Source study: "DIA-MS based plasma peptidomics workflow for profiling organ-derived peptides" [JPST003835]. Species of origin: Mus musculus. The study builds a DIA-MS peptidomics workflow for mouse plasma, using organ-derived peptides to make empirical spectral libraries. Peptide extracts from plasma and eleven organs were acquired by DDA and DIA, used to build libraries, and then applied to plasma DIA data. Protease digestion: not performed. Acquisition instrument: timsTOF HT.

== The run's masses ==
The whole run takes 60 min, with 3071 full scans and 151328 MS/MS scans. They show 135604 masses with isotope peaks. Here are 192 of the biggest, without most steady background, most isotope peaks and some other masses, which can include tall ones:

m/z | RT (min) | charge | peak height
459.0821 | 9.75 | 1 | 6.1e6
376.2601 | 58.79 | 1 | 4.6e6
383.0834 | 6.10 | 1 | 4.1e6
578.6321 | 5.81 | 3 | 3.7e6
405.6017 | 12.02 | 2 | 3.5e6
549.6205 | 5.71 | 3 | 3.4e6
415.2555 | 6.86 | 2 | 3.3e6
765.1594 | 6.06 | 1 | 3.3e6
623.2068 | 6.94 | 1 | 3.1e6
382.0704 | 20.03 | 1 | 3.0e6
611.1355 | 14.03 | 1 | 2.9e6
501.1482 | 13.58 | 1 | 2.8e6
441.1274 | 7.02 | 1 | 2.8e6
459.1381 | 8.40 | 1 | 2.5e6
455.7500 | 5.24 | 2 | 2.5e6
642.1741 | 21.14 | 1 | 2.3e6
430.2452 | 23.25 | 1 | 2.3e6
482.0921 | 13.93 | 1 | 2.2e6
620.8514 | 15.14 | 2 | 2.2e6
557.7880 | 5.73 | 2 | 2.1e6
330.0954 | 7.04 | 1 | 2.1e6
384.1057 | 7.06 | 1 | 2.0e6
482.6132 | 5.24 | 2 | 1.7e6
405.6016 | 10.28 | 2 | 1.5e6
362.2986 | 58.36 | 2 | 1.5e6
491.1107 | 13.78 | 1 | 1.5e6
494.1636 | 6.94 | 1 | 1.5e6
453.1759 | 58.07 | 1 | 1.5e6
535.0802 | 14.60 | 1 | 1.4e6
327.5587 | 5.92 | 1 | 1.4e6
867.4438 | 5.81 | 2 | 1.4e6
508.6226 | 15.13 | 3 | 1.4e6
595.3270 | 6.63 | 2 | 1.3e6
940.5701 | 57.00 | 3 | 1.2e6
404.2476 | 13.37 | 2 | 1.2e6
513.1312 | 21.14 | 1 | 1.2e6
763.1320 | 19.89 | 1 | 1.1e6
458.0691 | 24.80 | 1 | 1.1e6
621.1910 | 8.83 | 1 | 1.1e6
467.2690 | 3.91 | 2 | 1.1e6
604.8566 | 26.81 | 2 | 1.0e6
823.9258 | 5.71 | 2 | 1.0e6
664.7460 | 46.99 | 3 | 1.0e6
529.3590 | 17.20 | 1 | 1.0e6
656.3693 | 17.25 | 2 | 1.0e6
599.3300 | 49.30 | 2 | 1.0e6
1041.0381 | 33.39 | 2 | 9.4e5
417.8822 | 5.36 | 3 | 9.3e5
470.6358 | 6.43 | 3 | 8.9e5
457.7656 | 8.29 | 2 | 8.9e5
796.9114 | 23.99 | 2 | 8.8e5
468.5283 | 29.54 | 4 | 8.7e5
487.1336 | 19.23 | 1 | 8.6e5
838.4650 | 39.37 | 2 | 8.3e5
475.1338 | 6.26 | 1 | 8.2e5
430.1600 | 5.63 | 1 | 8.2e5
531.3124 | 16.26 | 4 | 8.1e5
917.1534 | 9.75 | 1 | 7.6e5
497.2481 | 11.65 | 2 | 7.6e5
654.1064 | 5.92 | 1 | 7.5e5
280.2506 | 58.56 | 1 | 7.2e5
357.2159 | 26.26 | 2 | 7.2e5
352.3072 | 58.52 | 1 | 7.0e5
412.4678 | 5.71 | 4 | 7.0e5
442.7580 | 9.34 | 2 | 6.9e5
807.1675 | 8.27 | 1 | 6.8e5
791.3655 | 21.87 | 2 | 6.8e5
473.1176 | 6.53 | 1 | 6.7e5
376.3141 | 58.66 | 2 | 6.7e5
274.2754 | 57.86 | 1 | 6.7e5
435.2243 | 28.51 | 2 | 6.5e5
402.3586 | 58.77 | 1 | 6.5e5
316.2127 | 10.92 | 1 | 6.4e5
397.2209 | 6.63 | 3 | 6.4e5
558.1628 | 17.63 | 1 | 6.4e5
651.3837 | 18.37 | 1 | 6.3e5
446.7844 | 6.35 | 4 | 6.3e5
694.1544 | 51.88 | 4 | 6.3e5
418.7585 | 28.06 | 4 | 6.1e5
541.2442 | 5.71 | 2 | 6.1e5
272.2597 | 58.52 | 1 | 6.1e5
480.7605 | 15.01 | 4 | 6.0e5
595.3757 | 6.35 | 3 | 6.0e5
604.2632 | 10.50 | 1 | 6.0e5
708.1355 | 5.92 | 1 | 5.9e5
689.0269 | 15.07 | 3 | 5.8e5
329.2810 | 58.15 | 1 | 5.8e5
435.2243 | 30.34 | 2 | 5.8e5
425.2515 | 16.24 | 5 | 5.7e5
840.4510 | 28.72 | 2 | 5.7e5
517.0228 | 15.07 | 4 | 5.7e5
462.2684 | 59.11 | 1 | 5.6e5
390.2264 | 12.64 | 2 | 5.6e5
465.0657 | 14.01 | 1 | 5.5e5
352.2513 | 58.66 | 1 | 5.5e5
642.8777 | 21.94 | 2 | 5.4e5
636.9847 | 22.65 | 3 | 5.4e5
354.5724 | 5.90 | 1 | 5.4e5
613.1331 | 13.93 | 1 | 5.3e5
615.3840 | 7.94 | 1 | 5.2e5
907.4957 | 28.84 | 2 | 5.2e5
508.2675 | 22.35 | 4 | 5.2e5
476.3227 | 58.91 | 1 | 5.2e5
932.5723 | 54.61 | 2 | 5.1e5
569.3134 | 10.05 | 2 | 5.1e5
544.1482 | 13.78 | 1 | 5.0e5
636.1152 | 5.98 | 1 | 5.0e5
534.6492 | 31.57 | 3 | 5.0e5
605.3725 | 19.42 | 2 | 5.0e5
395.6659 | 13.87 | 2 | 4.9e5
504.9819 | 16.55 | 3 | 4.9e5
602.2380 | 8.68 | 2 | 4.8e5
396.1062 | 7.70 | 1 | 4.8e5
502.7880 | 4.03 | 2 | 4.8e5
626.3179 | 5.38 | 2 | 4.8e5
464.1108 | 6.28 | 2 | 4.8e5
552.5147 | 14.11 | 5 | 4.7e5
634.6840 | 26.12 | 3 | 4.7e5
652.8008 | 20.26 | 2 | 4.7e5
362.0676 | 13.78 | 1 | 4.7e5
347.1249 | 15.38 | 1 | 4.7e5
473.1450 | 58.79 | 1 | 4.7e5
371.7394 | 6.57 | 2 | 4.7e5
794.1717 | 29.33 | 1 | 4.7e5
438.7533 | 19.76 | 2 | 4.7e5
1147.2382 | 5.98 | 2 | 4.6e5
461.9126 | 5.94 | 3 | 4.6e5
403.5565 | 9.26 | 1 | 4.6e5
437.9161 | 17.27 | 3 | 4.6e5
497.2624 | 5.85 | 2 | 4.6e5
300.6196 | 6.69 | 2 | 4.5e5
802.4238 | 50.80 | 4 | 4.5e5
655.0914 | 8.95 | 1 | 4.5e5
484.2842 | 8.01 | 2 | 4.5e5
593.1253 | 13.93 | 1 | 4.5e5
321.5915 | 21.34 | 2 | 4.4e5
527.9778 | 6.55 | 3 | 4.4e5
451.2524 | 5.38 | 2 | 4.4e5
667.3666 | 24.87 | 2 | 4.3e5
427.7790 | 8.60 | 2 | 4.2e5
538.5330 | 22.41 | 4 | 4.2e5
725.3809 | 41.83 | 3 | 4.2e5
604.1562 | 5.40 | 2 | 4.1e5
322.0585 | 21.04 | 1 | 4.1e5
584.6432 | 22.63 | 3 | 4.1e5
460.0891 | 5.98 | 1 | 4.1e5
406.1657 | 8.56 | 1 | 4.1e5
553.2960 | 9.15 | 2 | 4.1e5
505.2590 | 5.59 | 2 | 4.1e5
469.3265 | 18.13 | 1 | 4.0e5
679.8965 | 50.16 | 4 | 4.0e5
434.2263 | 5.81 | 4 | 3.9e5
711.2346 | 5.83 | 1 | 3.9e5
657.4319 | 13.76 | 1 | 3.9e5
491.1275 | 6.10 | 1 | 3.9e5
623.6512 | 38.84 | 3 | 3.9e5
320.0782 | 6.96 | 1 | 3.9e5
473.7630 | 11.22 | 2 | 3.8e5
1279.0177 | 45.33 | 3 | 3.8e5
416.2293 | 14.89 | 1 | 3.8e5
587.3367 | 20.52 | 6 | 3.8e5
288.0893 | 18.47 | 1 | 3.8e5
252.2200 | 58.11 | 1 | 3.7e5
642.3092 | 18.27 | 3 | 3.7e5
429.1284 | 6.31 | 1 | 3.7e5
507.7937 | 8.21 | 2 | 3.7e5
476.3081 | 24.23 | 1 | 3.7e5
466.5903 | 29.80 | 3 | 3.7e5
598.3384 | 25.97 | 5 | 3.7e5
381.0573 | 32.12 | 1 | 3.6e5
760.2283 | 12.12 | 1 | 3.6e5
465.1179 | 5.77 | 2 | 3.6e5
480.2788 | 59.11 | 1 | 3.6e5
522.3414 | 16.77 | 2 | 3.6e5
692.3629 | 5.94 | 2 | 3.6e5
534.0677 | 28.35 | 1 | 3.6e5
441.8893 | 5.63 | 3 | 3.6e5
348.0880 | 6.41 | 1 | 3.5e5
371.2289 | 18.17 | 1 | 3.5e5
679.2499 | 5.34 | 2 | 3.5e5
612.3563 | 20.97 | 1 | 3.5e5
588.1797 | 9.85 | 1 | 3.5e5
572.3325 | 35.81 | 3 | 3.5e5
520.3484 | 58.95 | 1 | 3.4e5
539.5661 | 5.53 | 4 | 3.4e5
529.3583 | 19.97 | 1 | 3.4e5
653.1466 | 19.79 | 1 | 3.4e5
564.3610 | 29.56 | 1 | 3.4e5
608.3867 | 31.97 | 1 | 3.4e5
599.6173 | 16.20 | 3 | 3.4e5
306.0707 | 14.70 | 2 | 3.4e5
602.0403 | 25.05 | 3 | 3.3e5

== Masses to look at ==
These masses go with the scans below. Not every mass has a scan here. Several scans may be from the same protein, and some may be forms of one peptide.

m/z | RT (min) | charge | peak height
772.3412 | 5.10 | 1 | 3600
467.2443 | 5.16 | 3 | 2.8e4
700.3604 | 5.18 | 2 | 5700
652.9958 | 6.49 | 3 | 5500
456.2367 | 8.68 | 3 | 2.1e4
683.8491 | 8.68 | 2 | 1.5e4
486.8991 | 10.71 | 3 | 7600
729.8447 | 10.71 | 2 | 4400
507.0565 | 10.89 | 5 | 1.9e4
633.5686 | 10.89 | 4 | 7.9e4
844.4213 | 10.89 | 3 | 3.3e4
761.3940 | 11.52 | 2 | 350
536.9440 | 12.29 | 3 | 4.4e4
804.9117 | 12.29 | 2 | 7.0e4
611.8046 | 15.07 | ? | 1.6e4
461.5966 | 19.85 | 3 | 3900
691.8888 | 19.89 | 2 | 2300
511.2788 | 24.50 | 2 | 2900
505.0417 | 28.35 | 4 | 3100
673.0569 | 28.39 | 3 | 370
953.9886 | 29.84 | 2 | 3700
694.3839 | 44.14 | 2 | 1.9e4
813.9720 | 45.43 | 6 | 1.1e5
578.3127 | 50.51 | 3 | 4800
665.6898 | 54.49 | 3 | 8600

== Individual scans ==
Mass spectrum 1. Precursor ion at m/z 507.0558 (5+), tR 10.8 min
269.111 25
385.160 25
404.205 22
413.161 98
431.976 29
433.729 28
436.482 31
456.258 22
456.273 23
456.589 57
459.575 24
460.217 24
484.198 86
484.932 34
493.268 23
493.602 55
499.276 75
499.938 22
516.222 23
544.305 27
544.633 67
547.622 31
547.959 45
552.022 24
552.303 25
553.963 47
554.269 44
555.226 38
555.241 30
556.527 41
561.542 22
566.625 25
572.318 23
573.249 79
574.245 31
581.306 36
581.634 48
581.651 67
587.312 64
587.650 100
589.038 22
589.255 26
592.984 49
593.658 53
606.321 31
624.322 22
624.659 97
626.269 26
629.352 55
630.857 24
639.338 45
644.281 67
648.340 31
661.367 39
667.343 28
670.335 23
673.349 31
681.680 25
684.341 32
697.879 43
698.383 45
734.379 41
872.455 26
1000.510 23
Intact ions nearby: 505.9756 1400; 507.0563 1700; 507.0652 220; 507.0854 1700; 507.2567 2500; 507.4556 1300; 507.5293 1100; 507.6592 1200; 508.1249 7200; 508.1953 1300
Leading candidate: KYNAEKPKNAIHTYTQAGSHMAA [fairly high]
From: Catalase (Cat, P24270)
Fragment matches: 413.16: internal GSHM | 460.22: b4-NH3 | 499.28: b13+++ | 516.22: y5 | 555.24: y6-H2O | 573.25: y6 | 587.31: b15+++ | 587.65: b15+++ M+1 | 589.26: b5-NH3 | 626.27: y7-H2O | 629.35: b11++ | 644.28: y7 | 697.88: b12++ | 698.38: b12++ M+1 | 734.38: b6

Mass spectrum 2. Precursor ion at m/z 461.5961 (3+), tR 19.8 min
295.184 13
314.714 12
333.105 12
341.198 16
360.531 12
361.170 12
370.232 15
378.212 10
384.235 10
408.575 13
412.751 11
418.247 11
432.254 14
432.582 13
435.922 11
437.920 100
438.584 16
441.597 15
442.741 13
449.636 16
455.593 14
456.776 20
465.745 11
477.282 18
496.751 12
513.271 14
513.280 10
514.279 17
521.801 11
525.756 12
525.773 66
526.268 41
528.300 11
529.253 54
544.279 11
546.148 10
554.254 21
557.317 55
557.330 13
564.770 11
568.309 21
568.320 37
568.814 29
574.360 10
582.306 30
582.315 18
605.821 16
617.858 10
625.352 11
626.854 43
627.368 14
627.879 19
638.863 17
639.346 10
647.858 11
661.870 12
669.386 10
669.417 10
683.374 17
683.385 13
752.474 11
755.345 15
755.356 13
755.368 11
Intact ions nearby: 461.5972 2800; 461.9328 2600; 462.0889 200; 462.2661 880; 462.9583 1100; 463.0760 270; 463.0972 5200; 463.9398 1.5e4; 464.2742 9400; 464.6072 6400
Leading candidate: (ac)-ARAMGPERRLLA [fairly high]
From: 60 kDa lysophospholipase (Aspg, A0JNU3)
Fragment matches: 314.71: y5++ | 341.20: b3 | 370.23: y6-H2O++ | 455.59: p-H2O+++ | 513.28: y9-NH3++ | 521.80: y9++ | 525.77: b9-NH3++ | 529.25: b5 | 557.32: y10++ | 582.31: b10-NH3++ | 626.85: y11-NH3++ | 638.86: b11-NH3++ | 755.35: b7

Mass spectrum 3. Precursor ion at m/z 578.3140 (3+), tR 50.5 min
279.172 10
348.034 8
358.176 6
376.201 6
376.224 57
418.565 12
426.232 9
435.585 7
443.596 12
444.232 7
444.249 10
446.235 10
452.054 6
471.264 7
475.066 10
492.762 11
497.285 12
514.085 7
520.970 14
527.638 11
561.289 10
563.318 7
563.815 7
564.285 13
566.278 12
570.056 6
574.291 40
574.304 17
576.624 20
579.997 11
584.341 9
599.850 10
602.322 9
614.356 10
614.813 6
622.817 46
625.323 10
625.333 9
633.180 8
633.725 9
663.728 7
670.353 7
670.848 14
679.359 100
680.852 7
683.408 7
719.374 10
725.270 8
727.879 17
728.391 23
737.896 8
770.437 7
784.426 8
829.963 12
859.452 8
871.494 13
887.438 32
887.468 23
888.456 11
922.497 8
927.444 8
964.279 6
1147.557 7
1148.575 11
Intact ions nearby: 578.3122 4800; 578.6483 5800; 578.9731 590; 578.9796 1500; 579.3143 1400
Leading candidate: MTHRTFIPYPLPLF [high]
From: NADH dehydrogenase [ubiquinone] 1 alpha subcomplex subunit 9, mitochondrial (Ndufa9, Q9DC69)
Fragment matches: 279.17: y2 | 358.18: internal PYP | 376.22: y3 | 444.23: b7++ | 471.26: internal IPYP | 492.76: b8++ | 574.29: b9++ | 622.82: b10++ | 670.35: b11-H2O++ | 670.85: b11-NH3++ | 679.36: b11++ | 719.37: b12-NH3++ | 727.88: b12++ | 784.43: b13++ | 887.47: b7

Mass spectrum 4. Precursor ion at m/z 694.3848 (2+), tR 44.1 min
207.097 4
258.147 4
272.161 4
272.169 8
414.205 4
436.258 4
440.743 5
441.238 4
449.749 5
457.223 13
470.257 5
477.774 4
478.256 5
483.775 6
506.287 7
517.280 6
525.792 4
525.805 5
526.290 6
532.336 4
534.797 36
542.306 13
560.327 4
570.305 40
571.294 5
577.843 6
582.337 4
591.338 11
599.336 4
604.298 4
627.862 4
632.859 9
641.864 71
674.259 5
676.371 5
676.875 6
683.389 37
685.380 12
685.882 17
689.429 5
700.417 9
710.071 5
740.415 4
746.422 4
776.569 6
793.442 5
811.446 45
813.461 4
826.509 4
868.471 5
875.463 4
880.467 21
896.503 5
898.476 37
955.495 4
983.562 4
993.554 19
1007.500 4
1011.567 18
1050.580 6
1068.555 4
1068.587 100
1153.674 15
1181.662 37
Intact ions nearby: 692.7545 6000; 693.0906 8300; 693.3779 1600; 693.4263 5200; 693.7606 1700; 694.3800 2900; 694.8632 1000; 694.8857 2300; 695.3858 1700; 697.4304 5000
Leading candidate: ATFHLLQSLGITS [high]
From: Ectonucleoside triphosphate diphosphohydrolase 5 (Entpd5, Q9WUZ9)
Fragment matches: 207.10: y2 | 258.15: internal SLG | 272.16: internal GIT | 440.74: b8-H2O++ | 449.75: b8++ | 457.22: b4 | 506.29: b9++ | 525.79: b10-H2O++ | 525.81: y10-H2O++ | 526.29: b10-NH3++ | 534.80: b10++ | 542.31: a5 | 570.31: b5 | 582.34: b11-H2O++ | 591.34: b11++ | 599.34: y11-H2O++ | 632.86: b12-H2O++ | 641.86: b12++ | 683.39: b6 | 685.38: p-H2O++ | 685.88: p-H2O++ M+1 | 793.44: b7-H2O | 811.45: b7 | 880.47: b8-H2O | 898.48: b8 | 993.55: b9-H2O | 1011.57: b9 | 1050.58: b10-H2O | 1068.59: b10 | 1153.67: a11 | 1181.66: b11

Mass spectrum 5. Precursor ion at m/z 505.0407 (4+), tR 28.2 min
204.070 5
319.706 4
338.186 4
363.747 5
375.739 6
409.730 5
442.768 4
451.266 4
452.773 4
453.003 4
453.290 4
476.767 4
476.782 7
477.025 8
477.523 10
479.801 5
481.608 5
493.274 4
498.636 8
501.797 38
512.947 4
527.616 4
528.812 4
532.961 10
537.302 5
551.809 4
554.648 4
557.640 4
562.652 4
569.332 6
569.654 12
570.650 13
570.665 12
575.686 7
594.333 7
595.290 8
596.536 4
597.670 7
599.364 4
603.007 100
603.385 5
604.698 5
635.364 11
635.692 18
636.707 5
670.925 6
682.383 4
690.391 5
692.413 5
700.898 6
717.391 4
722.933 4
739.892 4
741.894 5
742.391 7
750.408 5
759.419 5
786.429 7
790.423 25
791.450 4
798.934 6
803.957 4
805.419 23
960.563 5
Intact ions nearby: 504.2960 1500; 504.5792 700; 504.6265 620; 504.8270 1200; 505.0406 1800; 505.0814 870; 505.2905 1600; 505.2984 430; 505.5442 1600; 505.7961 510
Leading candidate: LPPLPPREDGPRVARFVT [fairly high]
From: Protein CREG1 (Creg1, O88668)
Fragment matches: 476.77: y17++++ | 501.80: y9++ | 532.96: y14+++ | 570.65: y15+++ | 603.01: y16+++ | 635.36: y17+++ | 690.39: internal PLPPRE | 692.41: y6 | 741.89: y13-NH3++ | 742.39: y13-NH3++ M+1 | 750.41: y13++ | 790.42: y14-NH3++ | 798.93: y14++

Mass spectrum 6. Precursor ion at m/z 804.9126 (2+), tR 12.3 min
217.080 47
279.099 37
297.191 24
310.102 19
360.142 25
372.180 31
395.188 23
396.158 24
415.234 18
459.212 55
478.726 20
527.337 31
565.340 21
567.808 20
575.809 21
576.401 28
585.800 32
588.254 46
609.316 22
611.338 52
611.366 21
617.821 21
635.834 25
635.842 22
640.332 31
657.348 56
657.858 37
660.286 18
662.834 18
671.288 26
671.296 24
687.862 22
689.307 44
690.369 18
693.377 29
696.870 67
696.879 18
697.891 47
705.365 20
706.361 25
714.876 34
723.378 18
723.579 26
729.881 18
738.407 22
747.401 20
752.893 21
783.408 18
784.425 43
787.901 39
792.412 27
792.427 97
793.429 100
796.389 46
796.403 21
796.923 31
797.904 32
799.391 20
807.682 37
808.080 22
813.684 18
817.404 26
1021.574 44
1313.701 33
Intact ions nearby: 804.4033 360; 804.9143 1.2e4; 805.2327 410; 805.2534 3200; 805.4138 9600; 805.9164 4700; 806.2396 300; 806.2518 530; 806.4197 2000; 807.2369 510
Leading candidate: SEIEETKPAKTVNY [high]
From: NADH dehydrogenase [ubiquinone] 1 alpha subcomplex subunit 9, mitochondrial (Ndufa9, Q9DC69)
Fragment matches: 217.08: b2 | 279.10: y2-NH3 | 297.19: internal KPA | 360.14: internal EET | 372.18: internal EIE | 395.19: y3 | 459.21: b4 | 575.81: y10++ | 588.25: b5 | 640.33: y11++ | 657.35: b12++ | 671.29: b6-H2O | 687.86: y12-H2O++ | 689.31: b6 | 696.87: y12++ | 705.37: b13-H2O++ | 752.89: y13-NH3++ | 792.43: y7 | 796.40: p-NH3++ | 799.39: b7-H2O | 817.40: b7 | 1021.57: y9 | 1313.70: b12

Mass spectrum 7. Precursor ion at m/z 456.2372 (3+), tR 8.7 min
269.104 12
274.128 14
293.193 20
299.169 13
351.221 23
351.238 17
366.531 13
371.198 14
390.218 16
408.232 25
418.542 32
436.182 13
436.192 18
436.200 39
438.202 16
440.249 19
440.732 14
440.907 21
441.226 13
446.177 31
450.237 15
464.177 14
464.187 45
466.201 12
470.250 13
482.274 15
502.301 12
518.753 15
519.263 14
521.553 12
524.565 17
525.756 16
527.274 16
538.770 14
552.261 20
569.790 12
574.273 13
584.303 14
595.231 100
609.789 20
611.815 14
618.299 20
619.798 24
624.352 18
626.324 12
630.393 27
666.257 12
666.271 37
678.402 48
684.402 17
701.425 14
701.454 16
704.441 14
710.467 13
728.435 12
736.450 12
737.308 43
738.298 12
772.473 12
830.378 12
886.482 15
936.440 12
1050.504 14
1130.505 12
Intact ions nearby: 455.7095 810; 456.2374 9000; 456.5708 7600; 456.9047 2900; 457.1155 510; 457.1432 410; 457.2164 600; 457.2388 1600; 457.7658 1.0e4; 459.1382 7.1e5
Leading candidate: (pyro)-QAGSHMAAKGKANL [high]
From: Catalase (Cat, P24270)
Fragment matches: 351.22: y7++ | 436.19: a5 | 446.18: b5-H2O | 450.24: p-H2O+++ | 464.19: b5 | 502.30: y5 | 525.76: b11++ | 584.30: y12-NH3++ | 595.23: b6 | 609.79: b13-NH3++ | 618.30: b13++ | 630.39: y6 | 666.27: b7 | 684.40: y7-NH3 | 701.43: y7 | 737.31: b8 | 772.47: y8 | 886.48: y9-NH3 | 1050.50: b11

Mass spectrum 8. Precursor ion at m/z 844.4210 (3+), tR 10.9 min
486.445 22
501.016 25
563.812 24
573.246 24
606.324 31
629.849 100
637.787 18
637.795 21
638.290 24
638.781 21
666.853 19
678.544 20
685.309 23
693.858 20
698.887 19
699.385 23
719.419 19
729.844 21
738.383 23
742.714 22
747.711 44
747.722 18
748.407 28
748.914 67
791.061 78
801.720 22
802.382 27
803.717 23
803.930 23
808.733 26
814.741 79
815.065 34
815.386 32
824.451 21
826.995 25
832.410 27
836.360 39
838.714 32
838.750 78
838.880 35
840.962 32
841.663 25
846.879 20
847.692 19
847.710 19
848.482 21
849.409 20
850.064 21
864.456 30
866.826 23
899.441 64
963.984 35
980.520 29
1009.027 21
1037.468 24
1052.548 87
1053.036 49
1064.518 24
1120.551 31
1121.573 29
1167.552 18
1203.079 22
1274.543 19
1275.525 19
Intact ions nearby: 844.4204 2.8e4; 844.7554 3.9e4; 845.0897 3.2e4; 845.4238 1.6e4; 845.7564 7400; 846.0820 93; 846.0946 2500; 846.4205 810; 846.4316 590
Leading candidate: KYNAEKPKNAIHTYTQAGSHMAA [fairly high]
From: Catalase (Cat, P24270)
Fragment matches: 563.81: b10-H2O++ | 573.25: y6 | 637.79: y12++ | 638.29: y12++ M+1 | 685.31: y13-H2O++ | 729.84: y14++ | 748.41: b13++ | 801.72: y22+++ | 838.75: p-NH3+++ | 899.44: y17++ | 1120.55: b20++ | 1274.54: y12

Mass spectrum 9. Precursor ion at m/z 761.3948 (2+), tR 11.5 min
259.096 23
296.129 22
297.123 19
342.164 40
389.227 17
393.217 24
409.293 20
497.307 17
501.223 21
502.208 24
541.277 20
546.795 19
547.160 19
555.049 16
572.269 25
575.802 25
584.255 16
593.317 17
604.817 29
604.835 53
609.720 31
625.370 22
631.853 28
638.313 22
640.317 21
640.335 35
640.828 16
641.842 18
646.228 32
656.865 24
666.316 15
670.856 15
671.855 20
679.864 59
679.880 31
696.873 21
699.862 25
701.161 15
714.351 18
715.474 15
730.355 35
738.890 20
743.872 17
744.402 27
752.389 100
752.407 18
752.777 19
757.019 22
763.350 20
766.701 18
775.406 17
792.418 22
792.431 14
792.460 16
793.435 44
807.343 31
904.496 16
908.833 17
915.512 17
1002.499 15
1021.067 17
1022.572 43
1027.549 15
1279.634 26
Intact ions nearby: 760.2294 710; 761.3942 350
Against scan 6, this peptide measures about 87.04 Da lighter. Shared peaks include scan 6's y7, y10++, y11++ and y12++. Shifted by that mass: that scan's b5 to 501.22 (b4 here), b7 to 730.36 (b6 here).
Leading candidate: EIEETKPAKTVNY [high]
From: NADH dehydrogenase [ubiquinone] 1 alpha subcomplex subunit 9, mitochondrial (Ndufa9, Q9DC69)
Fragment matches: 296.13: y2 | 497.31: internal PAKTV | 501.22: b4 | 575.80: y10++ | 584.26: b5-H2O | 604.84: b11-H2O++ | 640.34: y11++ | 670.86: b12++ | 696.87: y12++ | 730.36: b6 | 752.39: p-H2O++ | 775.41: y7-NH3 | 792.43: y7 | 1279.63: y11

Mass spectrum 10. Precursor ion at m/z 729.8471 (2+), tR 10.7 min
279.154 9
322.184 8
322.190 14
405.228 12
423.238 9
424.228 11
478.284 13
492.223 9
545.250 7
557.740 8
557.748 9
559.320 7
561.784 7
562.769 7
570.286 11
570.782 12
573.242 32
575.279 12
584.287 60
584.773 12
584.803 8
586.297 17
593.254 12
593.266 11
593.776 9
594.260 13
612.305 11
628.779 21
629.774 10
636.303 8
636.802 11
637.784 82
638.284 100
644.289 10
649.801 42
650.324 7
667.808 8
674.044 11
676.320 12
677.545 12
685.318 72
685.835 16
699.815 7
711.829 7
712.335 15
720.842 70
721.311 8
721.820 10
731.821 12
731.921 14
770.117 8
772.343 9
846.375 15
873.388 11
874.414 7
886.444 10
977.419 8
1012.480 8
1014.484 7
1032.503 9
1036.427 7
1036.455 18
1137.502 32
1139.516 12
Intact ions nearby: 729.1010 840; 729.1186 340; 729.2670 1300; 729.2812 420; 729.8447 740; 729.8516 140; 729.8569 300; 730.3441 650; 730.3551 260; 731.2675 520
Leading candidate: AIHTYTQAGSHMAA [high]
From: Catalase (Cat, P24270)
Fragment matches: 322.19: b3 | 405.23: b4-H2O | 423.24: b4 | 573.24: y6 | 575.28: b11-H2O++ | 584.29: b11++ | 586.30: b5 | 628.78: y12-H2O++ | 637.78: y12++ | 638.28: y12++ M+1 | 644.29: y7 | 649.80: b12++ | 676.32: b13-H2O++ | 685.32: b13++ | 720.84: p-H2O++ | 772.34: y8 | 873.39: y9 | 886.44: b8 | 1012.48: b10-H2O | 1036.46: y10 | 1137.50: y11

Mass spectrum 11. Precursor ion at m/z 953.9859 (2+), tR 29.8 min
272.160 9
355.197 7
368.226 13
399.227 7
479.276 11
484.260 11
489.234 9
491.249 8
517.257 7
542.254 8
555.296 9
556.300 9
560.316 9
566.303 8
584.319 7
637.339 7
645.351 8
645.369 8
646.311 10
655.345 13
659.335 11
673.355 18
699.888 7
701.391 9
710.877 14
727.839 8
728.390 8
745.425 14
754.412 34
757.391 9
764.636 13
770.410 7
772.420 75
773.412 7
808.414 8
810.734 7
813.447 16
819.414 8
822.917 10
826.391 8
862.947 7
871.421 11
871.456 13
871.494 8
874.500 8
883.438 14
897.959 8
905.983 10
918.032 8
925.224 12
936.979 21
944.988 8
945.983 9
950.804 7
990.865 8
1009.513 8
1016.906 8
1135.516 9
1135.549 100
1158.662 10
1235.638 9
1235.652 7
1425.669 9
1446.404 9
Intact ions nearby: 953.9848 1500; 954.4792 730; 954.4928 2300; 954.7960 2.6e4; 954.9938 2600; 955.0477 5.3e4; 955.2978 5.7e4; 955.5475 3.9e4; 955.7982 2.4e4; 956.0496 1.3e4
Leading candidate: LSAAATSAVPAPNHQPEVF [fairly high]
From: Aldehyde dehydrogenase, mitochondrial (Aldh2, P47738)
Fragment matches: 272.16: b3 | 355.20: internal SAVP | 491.25: y4 | 655.35: b8-H2O | 673.36: b8 | 754.41: b9-H2O | 757.39: b16++ | 772.42: b9 | 862.95: b18-NH3++ | 871.46: b18++ | 944.99: p-H2O++ | 1135.55: y10

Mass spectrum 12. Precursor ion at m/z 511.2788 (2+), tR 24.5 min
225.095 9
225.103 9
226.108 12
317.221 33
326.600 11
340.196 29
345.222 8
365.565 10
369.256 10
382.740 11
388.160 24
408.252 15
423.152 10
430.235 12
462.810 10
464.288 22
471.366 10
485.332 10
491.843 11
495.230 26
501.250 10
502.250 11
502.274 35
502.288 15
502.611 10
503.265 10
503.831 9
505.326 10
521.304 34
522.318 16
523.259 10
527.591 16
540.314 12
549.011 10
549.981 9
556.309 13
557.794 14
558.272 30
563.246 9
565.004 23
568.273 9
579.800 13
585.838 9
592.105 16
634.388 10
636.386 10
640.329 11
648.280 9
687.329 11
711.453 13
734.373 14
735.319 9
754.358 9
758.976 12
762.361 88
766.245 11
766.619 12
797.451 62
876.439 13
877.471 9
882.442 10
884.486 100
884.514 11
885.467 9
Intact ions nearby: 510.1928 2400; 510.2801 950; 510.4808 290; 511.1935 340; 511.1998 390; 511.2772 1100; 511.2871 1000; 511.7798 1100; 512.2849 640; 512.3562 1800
Leading candidate: HSYLGFGLK [high]
From: Ectonucleoside triphosphate diphosphohydrolase 5 (Entpd5, Q9WUZ9)
Fragment matches: 225.10: b2 | 317.22: y3 | 388.16: b3 | 464.29: y4 | 501.25: b4 | 502.27: p-H2O++ | 521.30: y5 | 558.27: b5 | 634.39: y6 | 687.33: b6-H2O | 762.36: b7 | 797.45: y7 | 884.49: y8

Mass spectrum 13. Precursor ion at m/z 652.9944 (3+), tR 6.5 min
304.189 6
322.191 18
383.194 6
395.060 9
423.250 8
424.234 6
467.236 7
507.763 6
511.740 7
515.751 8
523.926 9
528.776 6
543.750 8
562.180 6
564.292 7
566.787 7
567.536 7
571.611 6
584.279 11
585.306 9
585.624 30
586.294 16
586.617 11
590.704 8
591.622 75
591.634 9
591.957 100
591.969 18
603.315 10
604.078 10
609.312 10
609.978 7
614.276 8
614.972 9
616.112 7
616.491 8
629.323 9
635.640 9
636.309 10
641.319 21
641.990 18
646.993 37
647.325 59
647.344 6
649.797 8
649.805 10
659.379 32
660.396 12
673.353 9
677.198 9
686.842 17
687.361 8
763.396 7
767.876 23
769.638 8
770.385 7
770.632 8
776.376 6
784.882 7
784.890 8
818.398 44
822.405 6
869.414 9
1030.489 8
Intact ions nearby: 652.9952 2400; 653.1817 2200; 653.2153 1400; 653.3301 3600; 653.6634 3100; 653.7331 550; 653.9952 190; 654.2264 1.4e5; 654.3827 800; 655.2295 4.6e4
Relative to scan 10, the neutral mass is about 498.28 Da heavier. Recurring here: scan 10's b3, b5, b11++ and b12++.
Leading candidate: AIHTYTQAGSHMAAKGKAN [fairly high]
From: Catalase (Cat, P24270)
Fragment matches: 322.19: b3 | 507.76: y10++ | 515.75: b10++ | 584.28: b11++ | 586.29: b5 | 591.62: y17+++ | 591.96: y17+++ M+1 | 646.99: p-H2O+++ | 647.33: p-NH3+++ | 649.81: b12++ | 659.38: y7 | 767.88: y15++ | 776.38: b15-NH3++ | 784.88: b15++ | 818.40: y16++ | 869.41: b8-NH3 | 1030.49: b10

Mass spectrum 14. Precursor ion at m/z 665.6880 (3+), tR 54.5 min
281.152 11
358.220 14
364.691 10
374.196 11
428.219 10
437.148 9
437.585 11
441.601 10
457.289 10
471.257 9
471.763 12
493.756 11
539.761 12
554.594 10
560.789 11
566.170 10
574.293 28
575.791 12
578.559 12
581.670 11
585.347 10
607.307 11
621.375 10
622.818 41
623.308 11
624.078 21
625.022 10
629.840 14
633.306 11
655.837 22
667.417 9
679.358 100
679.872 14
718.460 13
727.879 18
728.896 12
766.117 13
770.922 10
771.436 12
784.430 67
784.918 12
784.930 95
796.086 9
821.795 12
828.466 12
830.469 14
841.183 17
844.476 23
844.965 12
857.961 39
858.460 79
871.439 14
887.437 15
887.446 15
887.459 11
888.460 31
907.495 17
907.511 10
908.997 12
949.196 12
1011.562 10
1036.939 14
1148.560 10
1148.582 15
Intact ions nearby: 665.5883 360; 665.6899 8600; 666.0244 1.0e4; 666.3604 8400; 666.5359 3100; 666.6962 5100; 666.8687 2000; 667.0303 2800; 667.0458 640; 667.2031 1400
Relative to scan 3, this peptide measures about 262.12 Da heavier. Shared peaks include scan 3's b7, b9++, b10++, b11++, b12++ and b13++.
Leading candidate: MTHRTFIPYPLPLFVY [high]
From: NADH dehydrogenase [ubiquinone] 1 alpha subcomplex subunit 9, mitochondrial (Ndufa9, Q9DC69)
Fragment matches: 281.15: y2 | 428.22: y3 | 574.29: b9++ | 622.82: b10++ | 667.42: internal PLPLFV | 679.36: b11++ | 727.88: b12++ | 784.43: b13++ | 784.93: b13++ M+1 | 857.96: b14++ | 858.46: b14++ M+1 | 887.46: b7 | 907.50: b15++ | 1011.56: y8

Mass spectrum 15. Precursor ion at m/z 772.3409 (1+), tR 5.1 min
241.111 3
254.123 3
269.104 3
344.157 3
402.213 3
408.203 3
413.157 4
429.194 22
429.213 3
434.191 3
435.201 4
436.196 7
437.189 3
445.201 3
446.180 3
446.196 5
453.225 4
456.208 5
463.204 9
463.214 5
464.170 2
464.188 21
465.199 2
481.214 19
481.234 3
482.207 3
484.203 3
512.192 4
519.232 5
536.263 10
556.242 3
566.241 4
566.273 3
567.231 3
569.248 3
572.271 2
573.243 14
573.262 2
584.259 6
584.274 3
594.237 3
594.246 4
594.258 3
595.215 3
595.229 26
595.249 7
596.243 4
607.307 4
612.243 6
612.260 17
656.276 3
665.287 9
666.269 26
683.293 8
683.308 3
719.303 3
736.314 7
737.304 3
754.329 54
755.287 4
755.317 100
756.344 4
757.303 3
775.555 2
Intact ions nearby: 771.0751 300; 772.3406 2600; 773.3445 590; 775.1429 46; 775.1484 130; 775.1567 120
Leading candidate: QAGSHMAA [fairly high]
From: Catalase (Cat, P24270)
Fragment matches: 344.16: b4 | 413.16: internal GSHM | 429.19: y4 | 463.20: b5-H2O | 464.19: b5-NH3 | 481.21: b5 | 573.24: y6 | 584.26: a6 | 594.25: b6-H2O | 595.23: b6-NH3 | 612.26: b6 | 665.29: b7-H2O | 666.27: b7-NH3 | 683.29: b7 | 754.33: p-H2O | 755.32: p-NH3

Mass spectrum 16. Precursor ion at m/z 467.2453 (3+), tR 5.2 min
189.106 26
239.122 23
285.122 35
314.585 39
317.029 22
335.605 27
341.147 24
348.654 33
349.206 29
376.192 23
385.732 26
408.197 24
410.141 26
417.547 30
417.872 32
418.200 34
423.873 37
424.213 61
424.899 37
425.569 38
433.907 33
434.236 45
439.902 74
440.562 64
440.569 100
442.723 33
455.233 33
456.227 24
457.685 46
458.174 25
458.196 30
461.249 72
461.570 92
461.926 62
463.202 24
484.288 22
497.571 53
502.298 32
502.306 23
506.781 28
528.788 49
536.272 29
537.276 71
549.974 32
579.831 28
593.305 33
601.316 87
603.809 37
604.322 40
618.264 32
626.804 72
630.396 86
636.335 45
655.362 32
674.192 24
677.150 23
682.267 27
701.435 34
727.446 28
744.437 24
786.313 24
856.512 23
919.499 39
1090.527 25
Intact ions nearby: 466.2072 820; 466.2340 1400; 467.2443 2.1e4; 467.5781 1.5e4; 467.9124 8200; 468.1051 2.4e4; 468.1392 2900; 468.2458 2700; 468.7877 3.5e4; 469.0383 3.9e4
Relative to scan 7, this peptide measures about 33.02 Da heavier. Shared peaks include that scan's y5, y6 and y7.
Leading candidate: QAGSHM(ox)AAKGKANL [fairly high]
From: Catalase (Cat, P24270)
Fragment matches: 341.15: b7-H2O++ | 461.57: p-NH3+++ | 463.20: b5-H2O | 502.30: y5 | 528.79: y10++ | 630.40: y6 | 636.34: y13++ | 682.27: b7-NH3 | 701.44: y7 | 919.50: y9

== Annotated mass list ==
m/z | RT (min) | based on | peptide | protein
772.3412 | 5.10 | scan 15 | QAGSHMAA | Cat
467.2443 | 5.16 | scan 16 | QAGSHM(ox)AAKGKANL | Cat
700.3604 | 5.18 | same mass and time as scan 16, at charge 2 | QAGSHM(ox)AAKGKANL | Cat
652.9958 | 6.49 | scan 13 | AIHTYTQAGSHMAAKGKAN | Cat
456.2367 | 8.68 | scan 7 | (pyro)-QAGSHMAAKGKANL | Cat
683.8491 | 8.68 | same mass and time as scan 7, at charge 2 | (pyro)-QAGSHMAAKGKANL | Cat
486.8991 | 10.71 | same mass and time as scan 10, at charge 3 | AIHTYTQAGSHMAA | Cat
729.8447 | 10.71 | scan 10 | AIHTYTQAGSHMAA | Cat
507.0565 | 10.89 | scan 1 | KYNAEKPKNAIHTYTQAGSHMAA | Cat
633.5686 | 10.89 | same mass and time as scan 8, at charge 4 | KYNAEKPKNAIHTYTQAGSHMAA | Cat
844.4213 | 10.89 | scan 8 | KYNAEKPKNAIHTYTQAGSHMAA | Cat
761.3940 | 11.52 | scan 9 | EIEETKPAKTVNY | Ndufa9
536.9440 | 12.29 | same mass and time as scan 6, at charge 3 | SEIEETKPAKTVNY | Ndufa9
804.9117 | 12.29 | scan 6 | SEIEETKPAKTVNY | Ndufa9
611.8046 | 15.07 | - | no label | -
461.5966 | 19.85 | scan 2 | (ac)-ARAMGPERRLLA | Aspg
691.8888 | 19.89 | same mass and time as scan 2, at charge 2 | (ac)-ARAMGPERRLLA | Aspg
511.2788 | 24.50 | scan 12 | HSYLGFGLK | Entpd5
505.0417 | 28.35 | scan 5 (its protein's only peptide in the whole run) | LPPLPPREDGPRVARFVT | Creg1 (rests on one peptide)
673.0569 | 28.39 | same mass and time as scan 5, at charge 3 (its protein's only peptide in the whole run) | LPPLPPREDGPRVARFVT | Creg1 (rests on one peptide)
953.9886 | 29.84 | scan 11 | LSAAATSAVPAPNHQPEVF | Aldh2
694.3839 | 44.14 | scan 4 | ATFHLLQSLGITS | Entpd5
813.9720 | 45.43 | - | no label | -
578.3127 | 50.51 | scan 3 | MTHRTFIPYPLPLF | Ndufa9
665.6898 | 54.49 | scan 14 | MTHRTFIPYPLPLFVY | Ndufa9

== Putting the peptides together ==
- Scans 1, 7, 8, 10, 13, 15 and 16: 5 peptides of Catalase (Cat, P24270). These scans cover residues 499-527 of its 527 residues.
- Scans 3, 6, 9 and 14: 4 peptides of NADH dehydrogenase [ubiquinone] 1 alpha subcomplex subunit 9, mitochondrial (Ndufa9, Q9DC69). These scans cover residues 283-298 and 364-377 of its 377 residues.
- Scans 4 and 12: 2 peptides of Ectonucleoside triphosphate diphosphohydrolase 5 (Entpd5, Q9WUZ9). These scans cover residues 239-247 and 415-427 of its 427 residues.